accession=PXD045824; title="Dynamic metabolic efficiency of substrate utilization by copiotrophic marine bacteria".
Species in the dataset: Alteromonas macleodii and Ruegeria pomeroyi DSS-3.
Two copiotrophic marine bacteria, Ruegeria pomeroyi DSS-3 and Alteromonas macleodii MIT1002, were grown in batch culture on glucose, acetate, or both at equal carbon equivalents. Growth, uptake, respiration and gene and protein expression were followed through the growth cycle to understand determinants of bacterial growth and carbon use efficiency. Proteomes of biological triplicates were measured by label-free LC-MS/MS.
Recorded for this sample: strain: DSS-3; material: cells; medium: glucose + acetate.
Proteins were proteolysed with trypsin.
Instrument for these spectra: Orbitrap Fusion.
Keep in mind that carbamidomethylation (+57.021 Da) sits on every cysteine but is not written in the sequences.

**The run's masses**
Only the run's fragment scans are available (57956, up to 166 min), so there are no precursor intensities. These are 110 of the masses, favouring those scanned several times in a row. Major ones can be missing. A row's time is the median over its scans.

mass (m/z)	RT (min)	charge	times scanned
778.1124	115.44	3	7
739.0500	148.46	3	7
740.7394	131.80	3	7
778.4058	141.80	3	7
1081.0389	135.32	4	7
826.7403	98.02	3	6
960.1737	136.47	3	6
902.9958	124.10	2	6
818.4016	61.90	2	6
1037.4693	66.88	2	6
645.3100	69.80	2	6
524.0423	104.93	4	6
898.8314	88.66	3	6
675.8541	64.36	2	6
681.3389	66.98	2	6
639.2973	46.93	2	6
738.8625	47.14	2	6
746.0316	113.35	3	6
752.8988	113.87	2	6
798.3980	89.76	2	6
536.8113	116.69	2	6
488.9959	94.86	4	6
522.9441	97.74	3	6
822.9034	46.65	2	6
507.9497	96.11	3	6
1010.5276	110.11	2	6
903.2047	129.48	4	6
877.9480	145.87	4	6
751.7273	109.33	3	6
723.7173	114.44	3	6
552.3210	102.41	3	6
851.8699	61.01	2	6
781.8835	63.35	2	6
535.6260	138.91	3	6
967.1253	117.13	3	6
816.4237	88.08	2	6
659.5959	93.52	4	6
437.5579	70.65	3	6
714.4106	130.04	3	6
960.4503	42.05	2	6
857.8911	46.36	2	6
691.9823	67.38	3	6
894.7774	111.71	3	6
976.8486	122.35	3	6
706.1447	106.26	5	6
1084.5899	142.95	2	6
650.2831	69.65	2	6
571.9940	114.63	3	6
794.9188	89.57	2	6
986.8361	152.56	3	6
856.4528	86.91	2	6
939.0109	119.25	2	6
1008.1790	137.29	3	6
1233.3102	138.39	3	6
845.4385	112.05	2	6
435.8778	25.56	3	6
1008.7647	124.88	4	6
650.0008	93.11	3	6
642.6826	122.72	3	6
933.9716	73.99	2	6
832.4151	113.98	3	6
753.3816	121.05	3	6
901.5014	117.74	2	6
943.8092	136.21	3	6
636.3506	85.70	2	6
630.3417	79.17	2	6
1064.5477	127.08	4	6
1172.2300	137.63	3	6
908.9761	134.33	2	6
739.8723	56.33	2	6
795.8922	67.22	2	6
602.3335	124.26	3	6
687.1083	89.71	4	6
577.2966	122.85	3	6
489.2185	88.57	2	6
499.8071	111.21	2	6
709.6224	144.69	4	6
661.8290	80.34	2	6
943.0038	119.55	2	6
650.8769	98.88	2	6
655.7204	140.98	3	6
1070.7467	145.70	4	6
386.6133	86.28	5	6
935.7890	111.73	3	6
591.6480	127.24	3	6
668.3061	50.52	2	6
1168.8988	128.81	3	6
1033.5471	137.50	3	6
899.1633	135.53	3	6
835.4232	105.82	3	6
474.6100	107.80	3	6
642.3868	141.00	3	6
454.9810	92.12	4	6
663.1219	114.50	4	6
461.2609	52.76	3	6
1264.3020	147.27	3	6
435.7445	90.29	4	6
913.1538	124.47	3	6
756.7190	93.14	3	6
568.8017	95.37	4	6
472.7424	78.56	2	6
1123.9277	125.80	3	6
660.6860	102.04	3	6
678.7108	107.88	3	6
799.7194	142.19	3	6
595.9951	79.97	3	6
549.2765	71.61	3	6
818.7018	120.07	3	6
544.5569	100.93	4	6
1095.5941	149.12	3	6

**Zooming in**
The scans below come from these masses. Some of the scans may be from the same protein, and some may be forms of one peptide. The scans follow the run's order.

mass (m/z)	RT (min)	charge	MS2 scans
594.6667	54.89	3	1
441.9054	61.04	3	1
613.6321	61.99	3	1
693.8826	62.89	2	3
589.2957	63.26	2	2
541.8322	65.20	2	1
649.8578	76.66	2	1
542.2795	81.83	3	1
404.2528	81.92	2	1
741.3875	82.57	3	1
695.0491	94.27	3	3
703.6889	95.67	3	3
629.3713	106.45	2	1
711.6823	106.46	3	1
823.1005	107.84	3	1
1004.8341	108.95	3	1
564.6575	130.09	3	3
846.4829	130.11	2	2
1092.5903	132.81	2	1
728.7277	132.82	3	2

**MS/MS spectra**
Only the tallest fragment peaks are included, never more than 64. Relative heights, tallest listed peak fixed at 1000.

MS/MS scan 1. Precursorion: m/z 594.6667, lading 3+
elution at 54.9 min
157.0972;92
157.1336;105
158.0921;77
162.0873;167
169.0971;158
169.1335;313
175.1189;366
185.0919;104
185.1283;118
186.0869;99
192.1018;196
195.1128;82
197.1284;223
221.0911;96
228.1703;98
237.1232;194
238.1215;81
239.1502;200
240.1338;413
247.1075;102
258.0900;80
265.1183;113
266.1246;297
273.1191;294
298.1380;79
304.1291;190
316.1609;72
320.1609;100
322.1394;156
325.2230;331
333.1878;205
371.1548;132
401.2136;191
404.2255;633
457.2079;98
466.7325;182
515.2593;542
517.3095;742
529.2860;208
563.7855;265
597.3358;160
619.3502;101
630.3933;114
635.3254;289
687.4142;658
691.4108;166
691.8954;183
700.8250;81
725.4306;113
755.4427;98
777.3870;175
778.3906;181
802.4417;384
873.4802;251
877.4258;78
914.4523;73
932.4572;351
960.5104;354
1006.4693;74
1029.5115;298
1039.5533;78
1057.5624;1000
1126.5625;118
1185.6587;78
Labelled peaks:
175.1189  y_1 +R
333.1878  y_3 +SA
404.2255  y_4 +A
517.3095  y_5 +L
630.3933  y_6 +L
687.4142  y_7 +G
802.4417  y_8 +D
873.4802  y_9 +A
960.5104  y_10 +S
1057.5624  y_11 +P
529.2860  y_11++
1185.6587  y_12 +K
755.4427  y_15++ +KPV
273.1191  b_3 +SGQ
401.2136  b_4 +K
597.3358  b_6 +PV
725.4306  b_7 +K
158.0921  y_1-NH3
316.1609  y_3-NH3
1039.5533  y_11-H2O
157.0972  PS-CO internal
157.1336  LA-CO internal
169.1335  PV-CO internal
185.0919  PS internal
185.1283  LA internal
186.0869  GQ internal
197.1284  PV internal
228.1703  VK internal
325.2230  KPV internal
371.1548  PSAD internal
Peptide: SGQKPVKPSADGLLASAR (0.99)
Protein: Proteophosphoglycan (SPO0140, Q5LWU5)

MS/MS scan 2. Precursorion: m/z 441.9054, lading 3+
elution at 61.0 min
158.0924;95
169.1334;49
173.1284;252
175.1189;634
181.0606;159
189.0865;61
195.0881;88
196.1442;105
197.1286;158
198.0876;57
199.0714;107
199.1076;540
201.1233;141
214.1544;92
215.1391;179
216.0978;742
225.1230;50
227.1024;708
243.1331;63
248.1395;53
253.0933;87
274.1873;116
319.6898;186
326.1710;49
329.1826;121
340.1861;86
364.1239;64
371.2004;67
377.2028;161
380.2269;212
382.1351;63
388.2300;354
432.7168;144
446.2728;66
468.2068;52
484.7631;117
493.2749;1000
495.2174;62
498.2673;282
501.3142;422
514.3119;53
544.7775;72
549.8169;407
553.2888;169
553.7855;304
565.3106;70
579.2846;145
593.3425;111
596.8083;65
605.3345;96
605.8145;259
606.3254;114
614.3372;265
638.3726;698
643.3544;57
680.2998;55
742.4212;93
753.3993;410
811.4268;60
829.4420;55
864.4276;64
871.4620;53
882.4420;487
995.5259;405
Labelled peaks:
175.1189  y_1 +R
274.1873  y_2 +V
388.2300  y_3 +N
501.3142  y_4 +L
638.3726  y_5 +H
319.6898  y_5++
753.3993  y_6 +D
377.2028  y_6++
882.4420  y_7 +E
995.5259  y_8 +L
498.2673  y_8++
605.8145  y_10++ +SQ
201.1233  b_2 +IS
329.1826  b_3 +Q
158.0924  y_1-NH3
371.2004  y_3-NH3
864.4276  y_7-H2O
432.7168  y_7-H2O++
553.7855  y_9-NH3++
596.8083  y_10-H2O++
173.1284  a_2
198.0876  SQ-H2O internal
215.1391  LE-CO internal
216.0978  SQ internal
225.1230  LE-H2O internal
243.1331  LE internal
253.0933  DH internal
364.1239  EDH-H2O internal
382.1351  EDH internal
495.2174  LEDH internal
Peptide: ISQLEDHLNVR (0.99)
Protein: Transcriptional regulator, LysR family (SPO0870, Q5LV32)

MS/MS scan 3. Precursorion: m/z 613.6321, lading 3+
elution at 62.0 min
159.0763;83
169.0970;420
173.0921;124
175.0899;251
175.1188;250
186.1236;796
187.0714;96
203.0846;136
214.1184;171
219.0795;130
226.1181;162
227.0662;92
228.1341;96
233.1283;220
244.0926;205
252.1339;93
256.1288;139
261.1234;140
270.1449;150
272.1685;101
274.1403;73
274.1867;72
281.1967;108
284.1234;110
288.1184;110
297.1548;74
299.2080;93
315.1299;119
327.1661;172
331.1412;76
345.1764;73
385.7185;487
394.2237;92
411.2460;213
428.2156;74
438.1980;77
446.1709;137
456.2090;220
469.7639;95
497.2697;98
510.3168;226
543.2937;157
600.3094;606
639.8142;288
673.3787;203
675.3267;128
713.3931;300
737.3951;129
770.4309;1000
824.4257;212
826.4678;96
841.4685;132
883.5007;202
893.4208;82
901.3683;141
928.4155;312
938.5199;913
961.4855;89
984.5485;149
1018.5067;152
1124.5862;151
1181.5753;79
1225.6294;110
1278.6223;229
Labelled peaks:
175.1188  y_1 +R
274.1867  y_2 +V
411.2460  y_3 +H
510.3168  y_4 +V
673.3787  y_5 +Y
770.4309  y_6 +P
385.7185  y_6++
841.4685  y_7 +A
938.5199  y_8 +P
469.7639  y_8++
1124.5862  y_10 +GE
1225.6294  y_11 +T
203.0846  b_2 +MA
331.1412  b_3 +Q
446.1709  b_4 +D
901.3683  b_9
394.2237  y_3-NH3
175.0899  a_2
252.1339  PAT-H2O internal
270.1449  PAT internal
284.1234  DPA internal
288.1184  TGE internal
315.1299  AQD internal
327.1661  PATG internal
456.2090  PATGE internal
Peptide: MAQDPATGEPAPYVHVR (0.99)
Protein: Proteophosphoglycan (SPO0140, Q5LWU5)
Likely also present: NVTATAPYGHSGAYASLR, 3+, precursor 612.64. Ions: b_2 214.1184, y_7 737.3951, y_8 824.4257, y_9 961.4855, y_10 1018.5067, y_11 1181.5753, y_12 1278.6223

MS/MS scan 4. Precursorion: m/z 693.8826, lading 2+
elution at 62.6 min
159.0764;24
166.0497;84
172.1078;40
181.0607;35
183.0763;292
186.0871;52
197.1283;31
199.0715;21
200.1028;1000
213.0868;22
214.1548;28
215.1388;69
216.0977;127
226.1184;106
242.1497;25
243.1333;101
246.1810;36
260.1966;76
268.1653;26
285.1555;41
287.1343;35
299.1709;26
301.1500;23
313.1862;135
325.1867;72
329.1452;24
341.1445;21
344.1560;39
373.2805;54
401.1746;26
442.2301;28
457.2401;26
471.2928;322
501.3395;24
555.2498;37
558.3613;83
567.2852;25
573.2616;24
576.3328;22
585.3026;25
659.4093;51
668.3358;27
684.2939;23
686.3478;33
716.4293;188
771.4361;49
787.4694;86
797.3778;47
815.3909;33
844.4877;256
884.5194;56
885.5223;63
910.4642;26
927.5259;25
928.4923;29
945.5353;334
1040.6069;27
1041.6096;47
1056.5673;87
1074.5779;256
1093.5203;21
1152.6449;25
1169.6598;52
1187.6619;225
Labelled peaks:
260.1966  y_2 +LK
373.2805  y_3 +I
501.3395  y_4 +Q
558.3613  y_5 +G
659.4093  y_6 +T
716.4293  y_7 +G
787.4694  y_8 +A
844.4877  y_9 +G
945.5353  y_10 +T
1074.5779  y_11 +E
1187.6619  y_12 +I
200.1028  b_2 +AQ
313.1862  b_3 +I
442.2301  b_4 +E
927.5259  y_10-H2O
1056.5673  y_11-H2O
1169.6598  y_12-H2O
183.0763  b_2-NH3
172.1078  a_2
159.0764  TG internal
186.0871  GQ internal
214.1548  QI-CO internal
215.1388  IE-CO internal
242.1497  QI internal
243.1333  IE internal
287.1343  TGQ internal
299.1709  GQI internal
Peptide: AQIETGAGTGQILK (0.99)
Protein: Lipoprotein (SPO0504, Q5LW39)
Likely also present: SQQGVINSVPQVK, 2+, precursor 692.38. Ions: b_2 216.0977, y_2 246.1810, b_3 344.1560, b_4 401.1746, y_4 471.2928, y_7 771.4361, y_8 884.5194, y_10 1040.6069

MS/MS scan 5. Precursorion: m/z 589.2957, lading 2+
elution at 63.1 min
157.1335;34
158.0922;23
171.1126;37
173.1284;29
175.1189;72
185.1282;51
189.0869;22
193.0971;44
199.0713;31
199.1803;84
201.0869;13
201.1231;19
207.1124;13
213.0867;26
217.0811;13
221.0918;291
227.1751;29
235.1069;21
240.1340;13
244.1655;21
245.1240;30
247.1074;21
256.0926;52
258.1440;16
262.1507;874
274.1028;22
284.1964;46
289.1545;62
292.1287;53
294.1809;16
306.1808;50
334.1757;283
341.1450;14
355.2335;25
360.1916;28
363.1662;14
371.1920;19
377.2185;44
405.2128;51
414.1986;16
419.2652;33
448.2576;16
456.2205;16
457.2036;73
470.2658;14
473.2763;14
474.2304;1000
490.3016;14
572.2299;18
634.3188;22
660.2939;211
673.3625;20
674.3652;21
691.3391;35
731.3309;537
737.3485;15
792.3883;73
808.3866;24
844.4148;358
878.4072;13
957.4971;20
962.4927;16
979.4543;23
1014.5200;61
Labelled peaks:
175.1189  y_1 +R
262.1507  y_2 +S
474.2304  y_4 +PD
660.2939  y_6 +AD
731.3309  y_7 +A
844.4148  y_8 +I
957.4971  y_9 +I
1014.5200  y_10 +G
221.0918  b_2 +YG
334.1757  b_3 +I
158.0922  y_1-NH3
245.1240  y_2-NH3
456.2205  y_4-H2O
457.2036  y_4-NH3
572.2299  y_5-NH3
414.1986  y_8-NH3++
193.0971  a_2
306.1808  a_3
157.1335  IA-CO internal
171.1126  GI internal
185.1282  IA internal
199.1803  II-CO internal
213.0867  DP internal
227.1751  II internal
284.1964  GII internal
355.2335  GIIA internal
371.1920  IAAD internal
Peptide: YGIIAADPDSR (0.99)
Protein: Lipoprotein (SPO0504, Q5LW39)

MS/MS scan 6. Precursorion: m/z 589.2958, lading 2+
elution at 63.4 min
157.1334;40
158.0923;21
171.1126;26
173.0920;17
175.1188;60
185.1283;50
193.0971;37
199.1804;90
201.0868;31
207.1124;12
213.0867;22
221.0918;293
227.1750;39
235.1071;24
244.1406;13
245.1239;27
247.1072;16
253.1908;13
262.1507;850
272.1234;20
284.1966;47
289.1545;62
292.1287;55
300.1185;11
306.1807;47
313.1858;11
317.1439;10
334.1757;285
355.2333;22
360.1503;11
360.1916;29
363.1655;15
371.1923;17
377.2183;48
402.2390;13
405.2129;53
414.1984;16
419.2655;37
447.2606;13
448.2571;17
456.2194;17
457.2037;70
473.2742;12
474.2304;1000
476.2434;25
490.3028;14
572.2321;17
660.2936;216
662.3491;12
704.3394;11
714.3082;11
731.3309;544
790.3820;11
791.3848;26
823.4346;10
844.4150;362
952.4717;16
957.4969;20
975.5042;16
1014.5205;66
Same precursor as scan 5 and at about the same time. Shared peaks include that scan's y_1, y_2, y_4, y_6, y_7, y_8, y_9 and y_10.
Labelled peaks:
175.1188  y_1 +R
262.1507  y_2 +S
474.2304  y_4 +PD
660.2936  y_6 +AD
731.3309  y_7 +A
844.4150  y_8 +I
957.4969  y_9 +I
1014.5205  y_10 +G
221.0918  b_2 +YG
334.1757  b_3 +I
447.2606  b_4 +I
158.0923  y_1-NH3
244.1406  y_2-H2O
245.1239  y_2-NH3
360.1503  y_3-NH3
456.2194  y_4-H2O
457.2037  y_4-NH3
572.2321  y_5-NH3
714.3082  y_7-NH3
414.1984  y_8-NH3++
193.0971  a_2
306.1807  a_3
419.2655  a_4
157.1334  IA-CO internal
171.1126  GI internal
185.1283  IA internal
199.1804  II-CO internal
213.0867  DP internal
227.1750  II internal
284.1966  GII internal
300.1185  PDS internal
355.2333  GIIA internal
371.1923  IAAD internal
Peptide: YGIIAADPDSR (0.99)
Protein: Lipoprotein (SPO0504, Q5LW39)

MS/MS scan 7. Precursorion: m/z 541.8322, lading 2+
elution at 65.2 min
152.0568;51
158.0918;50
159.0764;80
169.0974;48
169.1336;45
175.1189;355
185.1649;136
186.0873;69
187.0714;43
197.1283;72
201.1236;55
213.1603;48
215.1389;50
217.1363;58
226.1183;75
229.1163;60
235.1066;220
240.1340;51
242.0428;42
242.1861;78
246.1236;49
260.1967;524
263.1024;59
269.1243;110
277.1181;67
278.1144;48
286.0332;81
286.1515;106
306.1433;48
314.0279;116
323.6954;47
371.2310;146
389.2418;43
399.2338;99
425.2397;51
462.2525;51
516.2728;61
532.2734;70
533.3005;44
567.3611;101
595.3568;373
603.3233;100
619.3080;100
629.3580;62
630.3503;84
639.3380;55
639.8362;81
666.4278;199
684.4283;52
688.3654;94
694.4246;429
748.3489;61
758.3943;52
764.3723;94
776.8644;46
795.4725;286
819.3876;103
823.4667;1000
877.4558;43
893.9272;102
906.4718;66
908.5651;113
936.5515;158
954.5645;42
Labelled peaks:
260.1967  y_2 +LK
389.2418  y_3 +E
684.4283  y_6 +PVV
286.1515  b_2 +ER
399.2338  b_3 +I
595.3568  b_5 +PV
694.4246  b_6 +V
823.4667  b_7 +E
936.5515  b_8 +L
242.1861  y_2-H2O
371.2310  y_3-H2O
269.1243  b_2-NH3
240.1340  b_4-NH3++
567.3611  a_5
666.4278  a_6
795.4725  a_7
169.1336  PV-CO internal
197.1283  PV internal
201.1236  VE-CO internal
229.1163  VE internal
425.2397  PVVE internal
Peptide: ERIPVVELK (0.99)
Protein: Lipoprotein (SPO0504, Q5LW39)
Likely also present: DFAESELDR, 2+, precursor 541.24. Ions: y_1 175.1189, b_2 263.1024, y_4 532.2734, y_5 619.3080, y_6 748.3489, y_7 819.3876

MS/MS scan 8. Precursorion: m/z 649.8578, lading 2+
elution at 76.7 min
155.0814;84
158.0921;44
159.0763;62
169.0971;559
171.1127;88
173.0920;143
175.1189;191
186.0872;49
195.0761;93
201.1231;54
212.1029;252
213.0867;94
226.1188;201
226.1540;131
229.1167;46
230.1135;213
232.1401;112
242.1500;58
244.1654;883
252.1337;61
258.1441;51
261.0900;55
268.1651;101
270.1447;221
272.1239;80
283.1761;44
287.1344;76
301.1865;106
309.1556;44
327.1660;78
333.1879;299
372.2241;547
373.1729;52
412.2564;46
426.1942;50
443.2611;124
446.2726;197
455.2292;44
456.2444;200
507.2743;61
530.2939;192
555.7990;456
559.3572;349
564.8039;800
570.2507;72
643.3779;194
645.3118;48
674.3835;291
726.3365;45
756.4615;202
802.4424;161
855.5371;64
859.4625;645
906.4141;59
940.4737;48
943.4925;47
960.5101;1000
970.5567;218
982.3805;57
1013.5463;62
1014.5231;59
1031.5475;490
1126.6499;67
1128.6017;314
Labelled peaks:
175.1189  y_1 +R
232.1401  y_2 +G
333.1879  y_3 +T
446.2726  y_4 +I
559.3572  y_5 +L
674.3835  y_6 +D
802.4424  y_7 +Q
859.4625  y_8 +G
960.5101  y_9 +T
1031.5475  y_10 +A
1128.6017  y_11 +P
564.8039  y_11++
171.1127  b_2 +GL
268.1651  b_3 +P
158.0921  y_1-NH3
943.4925  y_9-NH3
1013.5463  y_10-H2O
1014.5231  y_10-NH3
507.2743  y_10-H2O++
555.7990  y_11-H2O++
159.0763  TG internal
169.0971  PA internal
186.0872  GQ internal
201.1231  DL-CO internal
229.1167  DL internal
252.1337  PAT-H2O internal
270.1447  PAT internal
287.1344  TGQ internal
327.1660  PATG internal
570.2507  PATGQD internal
Peptide: GLPATGQDLITGR (0.99)
Protein: Transcriptional regulator, LysR family (SPO0870, Q5LV32)
Likely also present: ATGVDVLISAPQK, 2+, precursor 649.87. Ions: b_2 173.0920, b_3 230.1135, y_3 372.2241, y_4 443.2611, y_5 530.2939, y_6 643.3779, y_7 756.4615, y_9 970.5567, y_11 1126.6499

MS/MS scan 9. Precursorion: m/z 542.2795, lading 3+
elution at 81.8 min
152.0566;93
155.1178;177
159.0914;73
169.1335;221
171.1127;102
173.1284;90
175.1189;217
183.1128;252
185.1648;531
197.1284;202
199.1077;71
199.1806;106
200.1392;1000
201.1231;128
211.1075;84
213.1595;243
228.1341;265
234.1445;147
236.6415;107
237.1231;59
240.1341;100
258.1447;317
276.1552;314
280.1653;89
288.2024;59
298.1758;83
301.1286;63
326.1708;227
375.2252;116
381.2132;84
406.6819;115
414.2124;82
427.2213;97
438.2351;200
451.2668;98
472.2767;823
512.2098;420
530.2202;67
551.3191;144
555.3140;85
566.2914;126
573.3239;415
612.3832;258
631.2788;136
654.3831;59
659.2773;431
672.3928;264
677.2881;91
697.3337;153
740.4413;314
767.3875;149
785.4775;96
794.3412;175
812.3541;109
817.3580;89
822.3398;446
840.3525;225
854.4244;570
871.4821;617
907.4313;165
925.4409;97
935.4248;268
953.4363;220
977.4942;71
Labelled peaks:
276.1552  y_2 +EK
375.2252  y_3 +V
472.2767  y_4 +P
236.6415  y_4++
573.3239  y_5 +T
672.3928  y_6 +V
785.4775  y_7 +L
530.2202  b_4
677.2881  b_5 +F
840.3525  b_6 +Y
953.4363  b_7 +L
258.1447  y_2-H2O
555.3140  y_5-H2O
654.3831  y_6-H2O
512.2098  b_4-H2O
659.2773  b_5-H2O
822.3398  b_6-H2O
935.4248  b_7-H2O
812.3541  a_6
925.4409  a_7
280.1653  VTP-H2O internal
298.1758  VTP internal
326.1708  PVE internal
427.2213  TPVE internal
Peptide: EEDRFYLVTPVEK (0.99)
Protein: Proteophosphoglycan (SPO0140, Q5LWU5)
Likely also present: NLSSELGFSK, 2+, precursor 541.28. Ions: b_2 228.1341, y_2 234.1445, y_3 381.2132, y_4 438.2351, y_5 551.3191, y_8 854.4244

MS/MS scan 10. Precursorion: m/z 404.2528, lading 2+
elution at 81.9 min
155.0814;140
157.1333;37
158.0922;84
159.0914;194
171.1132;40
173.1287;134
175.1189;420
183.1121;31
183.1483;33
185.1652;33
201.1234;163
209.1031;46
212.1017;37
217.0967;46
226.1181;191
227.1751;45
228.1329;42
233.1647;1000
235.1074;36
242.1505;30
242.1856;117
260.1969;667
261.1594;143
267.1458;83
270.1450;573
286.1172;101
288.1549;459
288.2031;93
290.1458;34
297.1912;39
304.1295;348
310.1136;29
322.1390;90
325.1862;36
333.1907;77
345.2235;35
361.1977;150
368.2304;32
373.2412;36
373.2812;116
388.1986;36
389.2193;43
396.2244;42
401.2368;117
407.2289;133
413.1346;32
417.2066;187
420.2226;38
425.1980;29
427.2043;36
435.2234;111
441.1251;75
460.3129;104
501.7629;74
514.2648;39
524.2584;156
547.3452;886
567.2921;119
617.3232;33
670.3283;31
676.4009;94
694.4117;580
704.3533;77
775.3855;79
Labelled peaks:
260.1969  y_2 +LK
373.2812  y_3 +I
460.3129  y_4 +S
547.3452  y_5 +S
694.4117  y_6 +F
261.1594  b_2 +LF
435.2234  b_4 +SS
242.1856  y_2-H2O
676.4009  y_6-H2O
233.1647  a_2
407.2289  a_4
173.1287  SI-CO internal
183.1121  SI-H2O internal
201.1234  SI internal
217.0967  FS-H2O internal
227.1751  IL internal
235.1074  FS internal
270.1450  SSI-H2O internal
288.1549  SSI internal
304.1295  FSS-H2O internal
322.1390  FSS internal
401.2368  SSIL internal
Peptide: LFSSILK (0.99)
Protein: Proteophosphoglycan (SPO0140, Q5LWU5)
Likely also present: LPGAVAHFSWK, 3+, precursor 404.89. Ions: y_2 333.1907, y_3 420.2226, y_4 567.2921, y_5 704.3533, y_6 775.3855

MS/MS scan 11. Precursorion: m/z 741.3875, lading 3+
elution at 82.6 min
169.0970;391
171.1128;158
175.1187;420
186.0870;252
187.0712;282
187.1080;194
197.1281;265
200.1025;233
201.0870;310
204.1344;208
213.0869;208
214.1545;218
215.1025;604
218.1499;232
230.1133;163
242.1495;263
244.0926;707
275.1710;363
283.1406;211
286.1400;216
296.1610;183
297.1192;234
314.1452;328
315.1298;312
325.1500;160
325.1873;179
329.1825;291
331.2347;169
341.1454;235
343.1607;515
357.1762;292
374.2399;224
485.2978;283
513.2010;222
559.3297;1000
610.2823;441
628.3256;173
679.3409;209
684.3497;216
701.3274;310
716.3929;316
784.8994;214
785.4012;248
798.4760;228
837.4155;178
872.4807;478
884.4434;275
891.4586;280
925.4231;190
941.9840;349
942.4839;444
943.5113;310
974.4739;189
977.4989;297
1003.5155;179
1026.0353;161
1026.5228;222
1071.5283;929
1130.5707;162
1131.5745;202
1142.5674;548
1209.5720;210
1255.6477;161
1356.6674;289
Labelled peaks:
175.1187  y_1 +R
1255.6477  y_10
628.3256  y_10++
891.4586  y_15++
941.9840  y_16++ +T
977.4989  y_17++ +A
1026.0353  y_18++ +P
684.3497  y_18+++
171.1128  b_2 +GL
942.4839  y_16++ isotope
Peptide: GLPATGQDLITGRHECLNLR at M+1 (0.90)
Protein: Transcriptional regulator, LysR family (SPO0870, Q5LV32)

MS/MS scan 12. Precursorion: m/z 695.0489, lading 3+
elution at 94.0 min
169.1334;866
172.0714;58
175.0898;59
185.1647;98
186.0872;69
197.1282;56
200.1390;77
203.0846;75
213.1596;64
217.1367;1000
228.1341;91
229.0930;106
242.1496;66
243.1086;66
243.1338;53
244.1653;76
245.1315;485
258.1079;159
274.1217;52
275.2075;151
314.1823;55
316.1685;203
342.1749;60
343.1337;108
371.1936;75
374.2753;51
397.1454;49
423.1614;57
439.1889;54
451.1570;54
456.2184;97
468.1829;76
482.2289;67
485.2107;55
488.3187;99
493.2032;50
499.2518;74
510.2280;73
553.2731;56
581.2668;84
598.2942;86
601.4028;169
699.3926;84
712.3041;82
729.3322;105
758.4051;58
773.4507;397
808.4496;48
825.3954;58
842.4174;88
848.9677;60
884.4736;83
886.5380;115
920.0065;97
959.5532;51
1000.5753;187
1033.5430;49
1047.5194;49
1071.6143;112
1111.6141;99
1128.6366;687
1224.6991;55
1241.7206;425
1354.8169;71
Labelled peaks:
275.2075  y_2 +KK
374.2753  y_3 +V
488.3187  y_4 +N
601.4028  y_5 +L
773.4507  y_7 +GD
886.5380  y_8 +I
1000.5753  y_9 +N
1071.6143  y_10 +A
1128.6366  y_11 +G
1241.7206  y_12 +L
848.9677  y_17++
920.0065  y_19++ +AA
245.1315  b_2 +IM
316.1685  b_3 +A
729.3322  b_8
842.4174  b_9 +I
1111.6141  y_11-NH3
1224.6991  y_12-NH3
712.3041  b_8-NH3
825.3954  b_9-NH3
217.1367  a_2
172.0714  NG internal
175.0898  MA-CO internal
186.0872  AN internal
200.1390  NI-CO internal
203.0846  MA internal
228.1341  NI internal
229.0930  NGG internal
242.1496  LGA internal
243.1086  ANG internal
274.1217  MAA internal
342.1749  GGNI internal
343.1337  NGGN internal
Peptide: IMAANGGNILGANIGDLNVKK (0.99)
Protein: Lipoprotein (SPO0504, Q5LW39)

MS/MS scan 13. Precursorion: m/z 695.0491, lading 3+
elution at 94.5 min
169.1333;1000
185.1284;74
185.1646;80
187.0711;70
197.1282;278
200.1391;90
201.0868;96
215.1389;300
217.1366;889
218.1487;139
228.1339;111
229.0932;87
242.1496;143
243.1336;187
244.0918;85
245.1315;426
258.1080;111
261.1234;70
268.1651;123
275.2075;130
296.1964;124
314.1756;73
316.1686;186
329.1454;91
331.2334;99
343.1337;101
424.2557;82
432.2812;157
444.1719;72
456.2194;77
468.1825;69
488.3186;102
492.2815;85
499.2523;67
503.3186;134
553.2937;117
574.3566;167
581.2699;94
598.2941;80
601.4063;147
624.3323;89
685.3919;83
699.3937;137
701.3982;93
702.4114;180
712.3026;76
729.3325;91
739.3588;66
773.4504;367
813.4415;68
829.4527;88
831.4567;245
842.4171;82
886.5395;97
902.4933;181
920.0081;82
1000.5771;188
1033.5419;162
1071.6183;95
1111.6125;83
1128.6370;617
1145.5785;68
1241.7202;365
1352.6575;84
Same precursor as scan 12. Recurring here: that scan's y_5, y_7, y_8, y_9, y_10, y_11, y_12 and y_19++.
Labelled peaks:
275.2075  y_2 +KK
488.3186  y_4 +NV
601.4063  y_5 +L
773.4504  y_7 +GD
886.5395  y_8 +I
1000.5771  y_9 +N
1071.6183  y_10 +A
1128.6370  y_11 +G
1241.7202  y_12 +L
920.0081  y_19++
245.1315  b_2 +IM
316.1686  b_3 +A
729.3325  b_8
842.4171  b_9 +I
492.2815  y_9-NH3++
1111.6125  y_11-NH3
712.3026  b_8-NH3
217.1366  a_2
200.1391  NI-CO internal
228.1339  NI internal
229.0932  NGG internal
242.1496  LGA internal
343.1337  NGGN internal
Peptide: IMAANGGNILGANIGDLNVKK (0.99)
Protein: Lipoprotein (SPO0504, Q5LW39)

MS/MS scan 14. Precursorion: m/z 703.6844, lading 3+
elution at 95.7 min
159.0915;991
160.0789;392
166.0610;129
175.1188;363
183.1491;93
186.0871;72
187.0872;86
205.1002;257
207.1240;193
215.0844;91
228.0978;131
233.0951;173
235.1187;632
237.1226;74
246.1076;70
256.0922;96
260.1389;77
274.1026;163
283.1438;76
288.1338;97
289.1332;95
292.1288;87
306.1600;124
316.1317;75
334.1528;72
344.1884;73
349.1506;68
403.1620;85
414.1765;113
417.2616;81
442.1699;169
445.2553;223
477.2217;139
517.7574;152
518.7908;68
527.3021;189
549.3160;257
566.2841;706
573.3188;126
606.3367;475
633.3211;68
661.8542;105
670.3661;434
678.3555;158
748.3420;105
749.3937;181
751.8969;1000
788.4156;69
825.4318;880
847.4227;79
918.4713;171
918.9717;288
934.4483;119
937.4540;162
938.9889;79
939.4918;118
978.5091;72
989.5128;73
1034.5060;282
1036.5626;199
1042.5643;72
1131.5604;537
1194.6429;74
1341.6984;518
Labelled peaks:
175.1188  y_1 +R
573.3188  y_5
527.3021  y_9++
606.3367  y_11++ +GT
670.3661  y_12++ +Q
751.8969  y_13++ +Y
825.4318  y_14++ +F
918.4713  y_15++ +W
274.1026  b_3 +DGT
1036.5626  y_9-NH3
518.7908  y_9-NH3++
1194.6429  y_11-NH3
661.8542  y_12-NH3++
256.0922  b_3-H2O
442.1699  b_4-H2O
246.1076  a_3
186.0871  QG internal
260.1389  TW-CO internal
288.1338  TW internal
292.1288  YQ internal
306.1600  WF-CO internal
334.1528  WF internal
349.1506  YQG internal
159.0915  immonium W
918.9717  y_15++ isotope
Peptide: DGTWFYQGTPINRPAMVR (0.90)
Protein: Proteophosphoglycan (SPO0140, Q5LWU5)
Likely also present: MTTSIPHPLPPGMAEGFVAR, 3+, precursor 703.69. Ions: b_2 233.0951, y_5 549.3160, y_6 678.3555, y_7 749.3937, y_9 937.4540, b_9 978.5091, y_10 1034.5060, y_11 1131.5604, y_13 1341.6984

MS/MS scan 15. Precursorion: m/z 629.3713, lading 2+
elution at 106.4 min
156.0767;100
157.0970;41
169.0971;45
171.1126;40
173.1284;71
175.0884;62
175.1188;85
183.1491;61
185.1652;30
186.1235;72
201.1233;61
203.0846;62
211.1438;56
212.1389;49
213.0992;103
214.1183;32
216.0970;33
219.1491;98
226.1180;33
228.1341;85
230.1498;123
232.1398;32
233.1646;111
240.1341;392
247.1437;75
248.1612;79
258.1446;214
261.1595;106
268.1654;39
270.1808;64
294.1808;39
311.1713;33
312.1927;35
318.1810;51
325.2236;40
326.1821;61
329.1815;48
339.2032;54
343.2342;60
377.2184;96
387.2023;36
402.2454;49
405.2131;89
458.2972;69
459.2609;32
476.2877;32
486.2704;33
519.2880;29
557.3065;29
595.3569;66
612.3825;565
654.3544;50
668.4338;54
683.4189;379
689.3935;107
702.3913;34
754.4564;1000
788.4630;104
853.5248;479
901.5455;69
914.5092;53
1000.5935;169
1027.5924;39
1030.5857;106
Labelled peaks:
175.1188  y_1 +R
232.1398  y_2 +G
402.2454  y_4 +GL
612.3825  y_6 +PL
683.4189  y_7 +A
754.4564  y_8 +A
853.5248  y_9 +V
1000.5935  y_10 +F
258.1446  b_3 +GSL
405.2131  b_4 +F
595.3569  y_6-NH3
240.1341  b_3-H2O
387.2023  b_4-H2O
486.2704  b_5-H2O
557.3065  b_6-H2O
230.1498  a_3
377.2184  a_4
169.0971  AP internal
171.1126  VA internal
173.1284  SL-CO internal
183.1491  PL-CO internal
201.1233  SL internal
211.1438  PL internal
219.1491  FV-CO internal
228.1341  GLG internal
233.1646  LF-CO internal
247.1437  FV internal
261.1595  LF internal
268.1654  PLG internal
318.1810  FVA internal
339.2032  VAAP internal
Peptide: GSLFVAAPLGLGR (0.99)
Protein: Transcriptional regulator, LysR family (SPO0870, Q5LV32)
Likely also present: GVINVGDSIEIVGIRDTK, 3+, precursor 629.02. Ions: b_2 157.0970, y_2 248.1612, b_3 270.1808, y_4 519.2880, y_6 689.3935, y_7 788.4630, y_8 901.5455, y_9 1030.5857

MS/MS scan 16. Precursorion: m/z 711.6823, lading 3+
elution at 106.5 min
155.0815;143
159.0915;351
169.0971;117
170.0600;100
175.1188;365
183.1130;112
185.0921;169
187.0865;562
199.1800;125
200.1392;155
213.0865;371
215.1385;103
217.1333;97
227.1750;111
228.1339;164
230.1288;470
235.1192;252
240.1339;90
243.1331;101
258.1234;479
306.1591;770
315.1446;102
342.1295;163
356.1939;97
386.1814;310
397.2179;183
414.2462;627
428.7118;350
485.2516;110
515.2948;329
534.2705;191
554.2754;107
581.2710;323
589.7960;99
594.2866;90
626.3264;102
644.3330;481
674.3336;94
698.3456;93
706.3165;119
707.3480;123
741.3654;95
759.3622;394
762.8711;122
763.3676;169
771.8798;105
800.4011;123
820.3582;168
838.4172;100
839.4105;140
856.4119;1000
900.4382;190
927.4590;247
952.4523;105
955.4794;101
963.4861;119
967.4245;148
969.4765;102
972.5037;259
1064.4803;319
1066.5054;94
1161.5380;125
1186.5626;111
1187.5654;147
Labelled peaks:
175.1188  y_1 +R
306.1591  y_2 +M
534.2705  y_4 +ID
706.3165  y_6 +GD
820.3582  y_7 +N
967.4245  y_8 +F
1064.4803  y_9 +P
1161.5380  y_10 +P
581.2710  y_10++
856.4119  y_14++
155.0815  b_2 +GP
972.5037  b_9
955.4794  b_9-NH3
159.0915  immonium W
Peptide: GPAPVHLWNPPFNGDIDMR (0.99)
Protein: Proteophosphoglycan (SPO0140, Q5LWU5)
Likely also present: AWQVQPHPDLAHAFAEIAPDETPAAR, 4+, precursor 710.35. Ions: b_2 258.1234, b_3 386.1814, y_4 414.2462, b_4 485.2516, y_5 515.2948, y_6 644.3330, y_7 759.3622

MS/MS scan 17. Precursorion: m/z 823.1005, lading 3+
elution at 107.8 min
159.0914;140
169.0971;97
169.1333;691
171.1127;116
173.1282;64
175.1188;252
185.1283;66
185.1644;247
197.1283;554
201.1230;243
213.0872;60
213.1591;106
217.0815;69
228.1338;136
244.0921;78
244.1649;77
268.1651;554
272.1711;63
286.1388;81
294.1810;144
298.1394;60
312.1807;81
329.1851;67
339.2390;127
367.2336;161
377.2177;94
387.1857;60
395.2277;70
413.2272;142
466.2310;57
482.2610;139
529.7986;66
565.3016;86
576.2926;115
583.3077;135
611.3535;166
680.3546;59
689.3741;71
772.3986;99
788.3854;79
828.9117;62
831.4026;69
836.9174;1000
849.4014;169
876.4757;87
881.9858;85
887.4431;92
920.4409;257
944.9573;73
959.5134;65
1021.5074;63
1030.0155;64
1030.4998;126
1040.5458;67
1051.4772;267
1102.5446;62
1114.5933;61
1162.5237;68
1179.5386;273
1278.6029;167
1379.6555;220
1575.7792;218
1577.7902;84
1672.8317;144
Labelled peaks:
175.1188  y_1 +R
312.1807  y_2 +H
413.2272  y_3 +T
576.2926  y_4 +Y
689.3741  y_5 +L
849.4014  y_6 +C
920.4409  y_7 +A
1051.4772  y_8 +M
1179.5386  y_9 +Q
1278.6029  y_10 +V
1379.6555  y_11 +T
1575.7792  y_13 +PV
788.3854  y_13++
1672.8317  y_14 +P
836.9174  y_14++
887.4431  y_15++ +T
944.9573  y_16++ +D
1030.0155  y_18++ +AV
213.1591  b_2 +LV
1162.5237  y_9-NH3
185.1644  a_2
169.1333  VP-CO internal
171.1127  VA internal
173.1282  VT-CO internal
197.1283  VP internal
201.1230  VT internal
217.0815  DT internal
228.1338  VQ internal
268.1651  PVA internal
286.1388  AVD internal
294.1810  PPV internal
367.2336  VPVA internal
387.1857  AVDT internal
395.2277  TPPV internal
482.2610  PVAVD internal
583.3077  PVAVDT internal
Peptide: LVPVAVDTPPVTVQMACLYTHR (0.99)
Protein: Transcriptional regulator, LysR family (SPO0870, Q5LV32)

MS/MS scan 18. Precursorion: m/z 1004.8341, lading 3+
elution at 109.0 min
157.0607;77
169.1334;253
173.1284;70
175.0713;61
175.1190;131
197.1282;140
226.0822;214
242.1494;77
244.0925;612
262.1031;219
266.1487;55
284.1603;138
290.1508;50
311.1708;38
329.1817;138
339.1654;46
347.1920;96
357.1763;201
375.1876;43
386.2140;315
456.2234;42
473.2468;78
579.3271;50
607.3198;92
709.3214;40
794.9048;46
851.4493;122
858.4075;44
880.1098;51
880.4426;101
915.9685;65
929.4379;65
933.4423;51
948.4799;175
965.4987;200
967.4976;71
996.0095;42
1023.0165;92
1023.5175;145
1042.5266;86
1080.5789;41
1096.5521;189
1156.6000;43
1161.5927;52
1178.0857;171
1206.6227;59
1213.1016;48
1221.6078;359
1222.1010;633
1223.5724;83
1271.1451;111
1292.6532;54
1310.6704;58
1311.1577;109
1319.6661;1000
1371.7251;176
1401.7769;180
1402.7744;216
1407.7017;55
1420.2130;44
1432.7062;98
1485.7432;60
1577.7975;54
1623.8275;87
Labelled peaks:
175.1190  y_1 +R
473.2468  y_4 +PSN
933.4423  y_9
1432.7062  y_14
794.9048  y_15++ +R
851.4493  y_16++ +L
915.9685  y_17++ +E
965.4987  y_18++ +V
1023.0165  y_19++ +D
1096.5521  y_20++ +F
1178.0857  y_21++ +Y
1221.6078  y_22++ +S
1271.1451  y_23++ +V
1319.6661  y_24++ +P
175.0713  b_2 +SS
262.1031  b_3 +S
375.1876  b_4 +L
456.2234  y_4-NH3
1311.1577  y_24-NH3++
157.0607  b_2-H2O
244.0925  b_3-H2O
357.1763  b_4-H2O
347.1920  a_4
169.1334  PV-CO internal
197.1282  PV internal
266.1487  PVS-H2O internal
284.1603  PVS internal
709.3214  PVSYFD internal
1023.5175  y_19++ isotope
1222.1010  y_22++ isotope
Peptide: SSSLPVSYFDVELRPISTTSGTTNPSNR (0.99)
Protein: Lipoprotein (SPO0504, Q5LW39)

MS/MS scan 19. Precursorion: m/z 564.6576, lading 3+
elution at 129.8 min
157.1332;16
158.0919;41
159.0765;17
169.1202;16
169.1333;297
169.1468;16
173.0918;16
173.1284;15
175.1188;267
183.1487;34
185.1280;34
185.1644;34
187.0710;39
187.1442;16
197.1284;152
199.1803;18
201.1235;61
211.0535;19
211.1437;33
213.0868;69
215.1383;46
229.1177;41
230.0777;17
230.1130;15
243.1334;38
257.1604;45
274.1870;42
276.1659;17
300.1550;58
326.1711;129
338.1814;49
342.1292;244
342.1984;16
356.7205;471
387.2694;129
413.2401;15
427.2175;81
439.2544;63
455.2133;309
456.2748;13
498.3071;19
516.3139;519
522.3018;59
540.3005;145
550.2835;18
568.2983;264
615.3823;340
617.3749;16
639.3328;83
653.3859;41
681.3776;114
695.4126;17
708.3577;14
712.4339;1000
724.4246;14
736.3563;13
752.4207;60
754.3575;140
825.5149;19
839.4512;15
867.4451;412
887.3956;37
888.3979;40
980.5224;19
Labelled peaks:
175.1188  y_1 +R
274.1870  y_2 +V
387.2694  y_3 +L
516.3139  y_4 +E
615.3823  y_5 +V
712.4339  y_6 +P
356.7205  y_6++
825.5149  y_7 +I
211.1437  b_2 +IP
326.1711  b_3 +D
455.2133  b_4 +E
568.2983  b_5 +I
681.3776  b_6 +L
752.4207  b_7 +A
867.4451  b_8 +D
980.5224  b_9 +I
158.0919  y_1-NH3
257.1604  y_2-NH3
498.3071  y_4-H2O
695.4126  y_6-NH3
550.2835  b_5-H2O
183.1487  a_2
427.2175  a_4
540.3005  a_5
653.3859  a_6
724.4246  a_7
839.4512  a_8
157.1332  LA-CO internal
159.0765  AD-CO internal
169.1333  PV-CO internal
185.1280  LA internal
187.0710  AD internal
197.1284  PV internal
201.1235  DI-CO internal
213.0868  PD internal
215.1383  EI-CO internal
229.1177  DI internal
243.1334  EI internal
300.1550  LAD internal
342.1292  PDE internal
413.2401  ILAD internal
439.2544  IPVE internal
639.3328  PDEILA internal
Peptide: IPDEILADIPVELVR (0.99)
Protein: Lipoprotein (SPO0504, Q5LW39)

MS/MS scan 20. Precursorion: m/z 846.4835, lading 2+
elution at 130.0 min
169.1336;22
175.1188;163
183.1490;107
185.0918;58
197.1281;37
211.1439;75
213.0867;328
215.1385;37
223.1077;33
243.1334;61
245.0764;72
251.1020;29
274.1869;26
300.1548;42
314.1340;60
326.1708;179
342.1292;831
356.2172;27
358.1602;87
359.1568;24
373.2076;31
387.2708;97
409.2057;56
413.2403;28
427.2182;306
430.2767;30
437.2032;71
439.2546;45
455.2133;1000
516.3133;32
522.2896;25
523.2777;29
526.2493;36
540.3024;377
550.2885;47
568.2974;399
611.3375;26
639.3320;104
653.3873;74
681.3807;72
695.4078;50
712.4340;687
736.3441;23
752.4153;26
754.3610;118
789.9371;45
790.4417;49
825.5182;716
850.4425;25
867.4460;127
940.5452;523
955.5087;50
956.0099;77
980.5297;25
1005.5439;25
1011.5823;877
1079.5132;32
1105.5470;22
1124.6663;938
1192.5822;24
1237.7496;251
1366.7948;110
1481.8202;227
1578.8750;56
The same neutral mass as scan 19, at another charge and at about the same time. Shared peaks include scan 19's b_8, b_9, y_1, y_2, y_3, y_4, y_6 and y_7.
Labelled peaks:
175.1188  y_1 +R
274.1869  y_2 +V
387.2708  y_3 +L
516.3133  y_4 +E
712.4340  y_6 +PV
825.5182  y_7 +I
940.5452  y_8 +D
1011.5823  y_9 +A
1124.6663  y_10 +L
1237.7496  y_11 +I
1366.7948  y_12 +E
1481.8202  y_13 +D
1578.8750  y_14 +P
789.9371  y_14++
211.1439  b_2 +IP
326.1708  b_3 +D
455.2133  b_4 +E
568.2974  b_5 +I
681.3807  b_6 +L
752.4153  b_7 +A
867.4460  b_8 +D
980.5297  b_9 +I
695.4078  y_6-NH3
437.2032  b_4-H2O
550.2885  b_5-H2O
183.1490  a_2
427.2182  a_4
540.3024  a_5
653.3873  a_6
169.1336  PV-CO internal
185.0918  PD-CO internal
197.1281  PV internal
213.0867  PD internal
215.1385  EI-CO internal
243.1334  EI internal
245.0764  DE internal
300.1548  LAD internal
342.1292  PDE internal
356.2172  EIL internal
358.1602  DEI internal
413.2403  ILAD internal
439.2546  IPVE internal
639.3320  PDEILA internal
790.4417  y_14++ isotope
Peptide: IPDEILADIPVELVR (0.99)
Protein: Lipoprotein (SPO0504, Q5LW39)

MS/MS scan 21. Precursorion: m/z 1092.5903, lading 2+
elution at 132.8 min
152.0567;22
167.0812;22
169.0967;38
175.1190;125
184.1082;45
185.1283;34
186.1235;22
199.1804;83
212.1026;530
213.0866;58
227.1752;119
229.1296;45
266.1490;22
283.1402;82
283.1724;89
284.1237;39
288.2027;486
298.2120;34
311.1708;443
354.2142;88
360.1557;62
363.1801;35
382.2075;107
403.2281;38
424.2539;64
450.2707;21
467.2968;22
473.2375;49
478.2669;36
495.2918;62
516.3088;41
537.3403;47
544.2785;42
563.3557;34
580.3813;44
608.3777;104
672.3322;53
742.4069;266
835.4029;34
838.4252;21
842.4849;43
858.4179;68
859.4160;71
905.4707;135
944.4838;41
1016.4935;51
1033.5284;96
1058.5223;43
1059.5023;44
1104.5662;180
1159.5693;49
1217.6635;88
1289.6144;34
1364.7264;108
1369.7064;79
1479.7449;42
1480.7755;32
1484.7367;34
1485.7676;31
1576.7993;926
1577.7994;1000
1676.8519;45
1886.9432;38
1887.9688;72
Labelled peaks:
175.1190  y_1 +R
288.2027  y_2 +I
403.2281  y_3 +D
516.3088  y_4 +I
742.4069  y_6 +PE
905.4707  y_7 +Y
1033.5284  y_8 +Q
1104.5662  y_9 +A
1364.7264  y_11 +FL
1479.7449  y_12 +D
1576.7993  y_13 +P
227.1752  b_2 +LL
298.2120  b_3 +A
608.3777  b_6 +PNV
1016.4935  y_8-NH3
544.2785  y_9-NH3++
199.1804  a_2
580.3813  a_6
169.0967  AP internal
184.1082  PN-CO internal
185.1283  LA internal
212.1026  PN internal
213.0866  PD internal
283.1402  APN internal
311.1708  PNV internal
360.1557  PDF internal
382.2075  APNV internal
473.2375  PDFL internal
672.3322  PDFLAQ internal
1577.7994  y_13 isotope
Peptide: LLAPNVPDFLAQYPEIDIR (0.99)
Protein: Transcriptional regulator, LysR family (SPO0870, Q5LV32)

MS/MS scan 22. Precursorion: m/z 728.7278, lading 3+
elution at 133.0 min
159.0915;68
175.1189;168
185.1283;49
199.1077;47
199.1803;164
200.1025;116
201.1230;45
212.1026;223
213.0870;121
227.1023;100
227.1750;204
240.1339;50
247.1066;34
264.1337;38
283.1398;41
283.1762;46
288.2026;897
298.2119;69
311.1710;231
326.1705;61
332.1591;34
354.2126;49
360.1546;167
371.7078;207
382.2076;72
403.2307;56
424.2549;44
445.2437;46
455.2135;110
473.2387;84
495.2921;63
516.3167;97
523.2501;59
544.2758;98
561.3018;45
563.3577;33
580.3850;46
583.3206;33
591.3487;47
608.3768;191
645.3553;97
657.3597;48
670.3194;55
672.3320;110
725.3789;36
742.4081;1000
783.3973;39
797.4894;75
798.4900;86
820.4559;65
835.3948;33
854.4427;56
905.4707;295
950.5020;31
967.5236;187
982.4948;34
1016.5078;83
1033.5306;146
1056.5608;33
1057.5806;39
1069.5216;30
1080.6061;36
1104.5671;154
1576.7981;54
The same neutral mass as scan 21, in a different charge state and at about the same time. The peaks in common include that scan's y_2, y_3, y_4, y_6, y_7, y_8, y_9 and y_13.
Labelled peaks:
175.1189  y_1 +R
288.2026  y_2 +I
403.2307  y_3 +D
516.3167  y_4 +I
645.3553  y_5 +E
742.4081  y_6 +P
371.7078  y_6++
905.4707  y_7 +Y
1033.5306  y_8 +Q
1104.5671  y_9 +A
1576.7981  y_13
227.1750  b_2 +LL
298.2119  b_3 +A
608.3768  b_6 +PNV
820.4559  b_8 +PD
967.5236  b_9 +F
1080.6061  b_10 +L
725.3789  y_6-NH3
1016.5078  y_8-NH3
544.2758  y_9-NH3++
591.3487  b_6-NH3
950.5020  b_9-NH3
199.1803  a_2
580.3850  a_6
185.1283  LA internal
199.1077  PE-CO internal
200.1025  AQ internal
212.1026  PN internal
213.0870  PD internal
227.1023  PE internal
283.1398  APN internal
311.1710  PNV internal
360.1546  PDF internal
382.2076  APNV internal
455.2135  PEID internal
473.2387  PDFL internal
523.2501  PNVPD internal
670.3194  PNVPDF internal
672.3320  PDFLAQ internal
Peptide: LLAPNVPDFLAQYPEIDIR (0.99)
Protein: Transcriptional regulator, LysR family (SPO0870, Q5LV32)

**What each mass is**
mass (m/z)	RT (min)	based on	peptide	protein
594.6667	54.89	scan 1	SGQKPVKPSADGLLASAR	Proteophosphoglycan (Q5LWU5)
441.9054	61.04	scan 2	ISQLEDHLNVR	Transcriptional regulator, LysR family (Q5LV32)
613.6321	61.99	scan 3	MAQDPATGEPAPYVHVR	Proteophosphoglycan (Q5LWU5)
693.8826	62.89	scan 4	AQIETGAGTGQILK	Lipoprotein (Q5LW39)
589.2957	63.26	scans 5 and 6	YGIIAADPDSR	Lipoprotein (Q5LW39)
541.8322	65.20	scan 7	ERIPVVELK	Lipoprotein (Q5LW39)
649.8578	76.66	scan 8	GLPATGQDLITGR	Transcriptional regulator, LysR family (Q5LV32)
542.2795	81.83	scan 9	EEDRFYLVTPVEK	Proteophosphoglycan (Q5LWU5)
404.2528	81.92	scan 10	LFSSILK	Proteophosphoglycan (Q5LWU5)
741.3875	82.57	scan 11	GLPATGQDLITGRHECLNLR at M+1	Transcriptional regulator, LysR family (Q5LV32)
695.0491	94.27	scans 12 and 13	IMAANGGNILGANIGDLNVKK	Lipoprotein (Q5LW39)
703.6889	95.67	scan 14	DGTWFYQGTPINRPAMVR	Proteophosphoglycan (Q5LWU5)
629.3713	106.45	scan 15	GSLFVAAPLGLGR	Transcriptional regulator, LysR family (Q5LV32)
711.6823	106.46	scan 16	GPAPVHLWNPPFNGDIDMR	Proteophosphoglycan (Q5LWU5)
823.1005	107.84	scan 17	LVPVAVDTPPVTVQMACLYTHR	Transcriptional regulator, LysR family (Q5LV32)
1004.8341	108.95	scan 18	SSSLPVSYFDVELRPISTTSGTTNPSNR	Lipoprotein (Q5LW39)
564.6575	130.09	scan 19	IPDEILADIPVELVR	Lipoprotein (Q5LW39)
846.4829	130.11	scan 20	IPDEILADIPVELVR	Lipoprotein (Q5LW39)
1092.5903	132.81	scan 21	LLAPNVPDFLAQYPEIDIR	Transcriptional regulator, LysR family (Q5LV32)
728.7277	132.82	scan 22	LLAPNVPDFLAQYPEIDIR	Transcriptional regulator, LysR family (Q5LV32)

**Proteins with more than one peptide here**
- Scans 1, 3, 9, 10, 14 and 16: 6 peptides of Proteophosphoglycan (SPO0140, Q5LWU5). These scans cover residues 2-19, 25-43, 47-71, 73-85 and 131-147 of its 193 residues.
- Scans 2, 8, 11, 15, 17, 21 and 22: 6 peptides of Transcriptional regulator, LysR family (SPO0870, Q5LV32). These scans cover residues 37-47, 92-104, 106-124, 176-195 and 256-277 of its 307 residues.
- Scans 4, 5, 6, 7, 12, 13, 18, 19 and 20: 6 peptides of Lipoprotein (SPO0504, Q5LW39). These scans cover residues 46-56, 68-110, 114-127 and 162-191 of its 207 residues.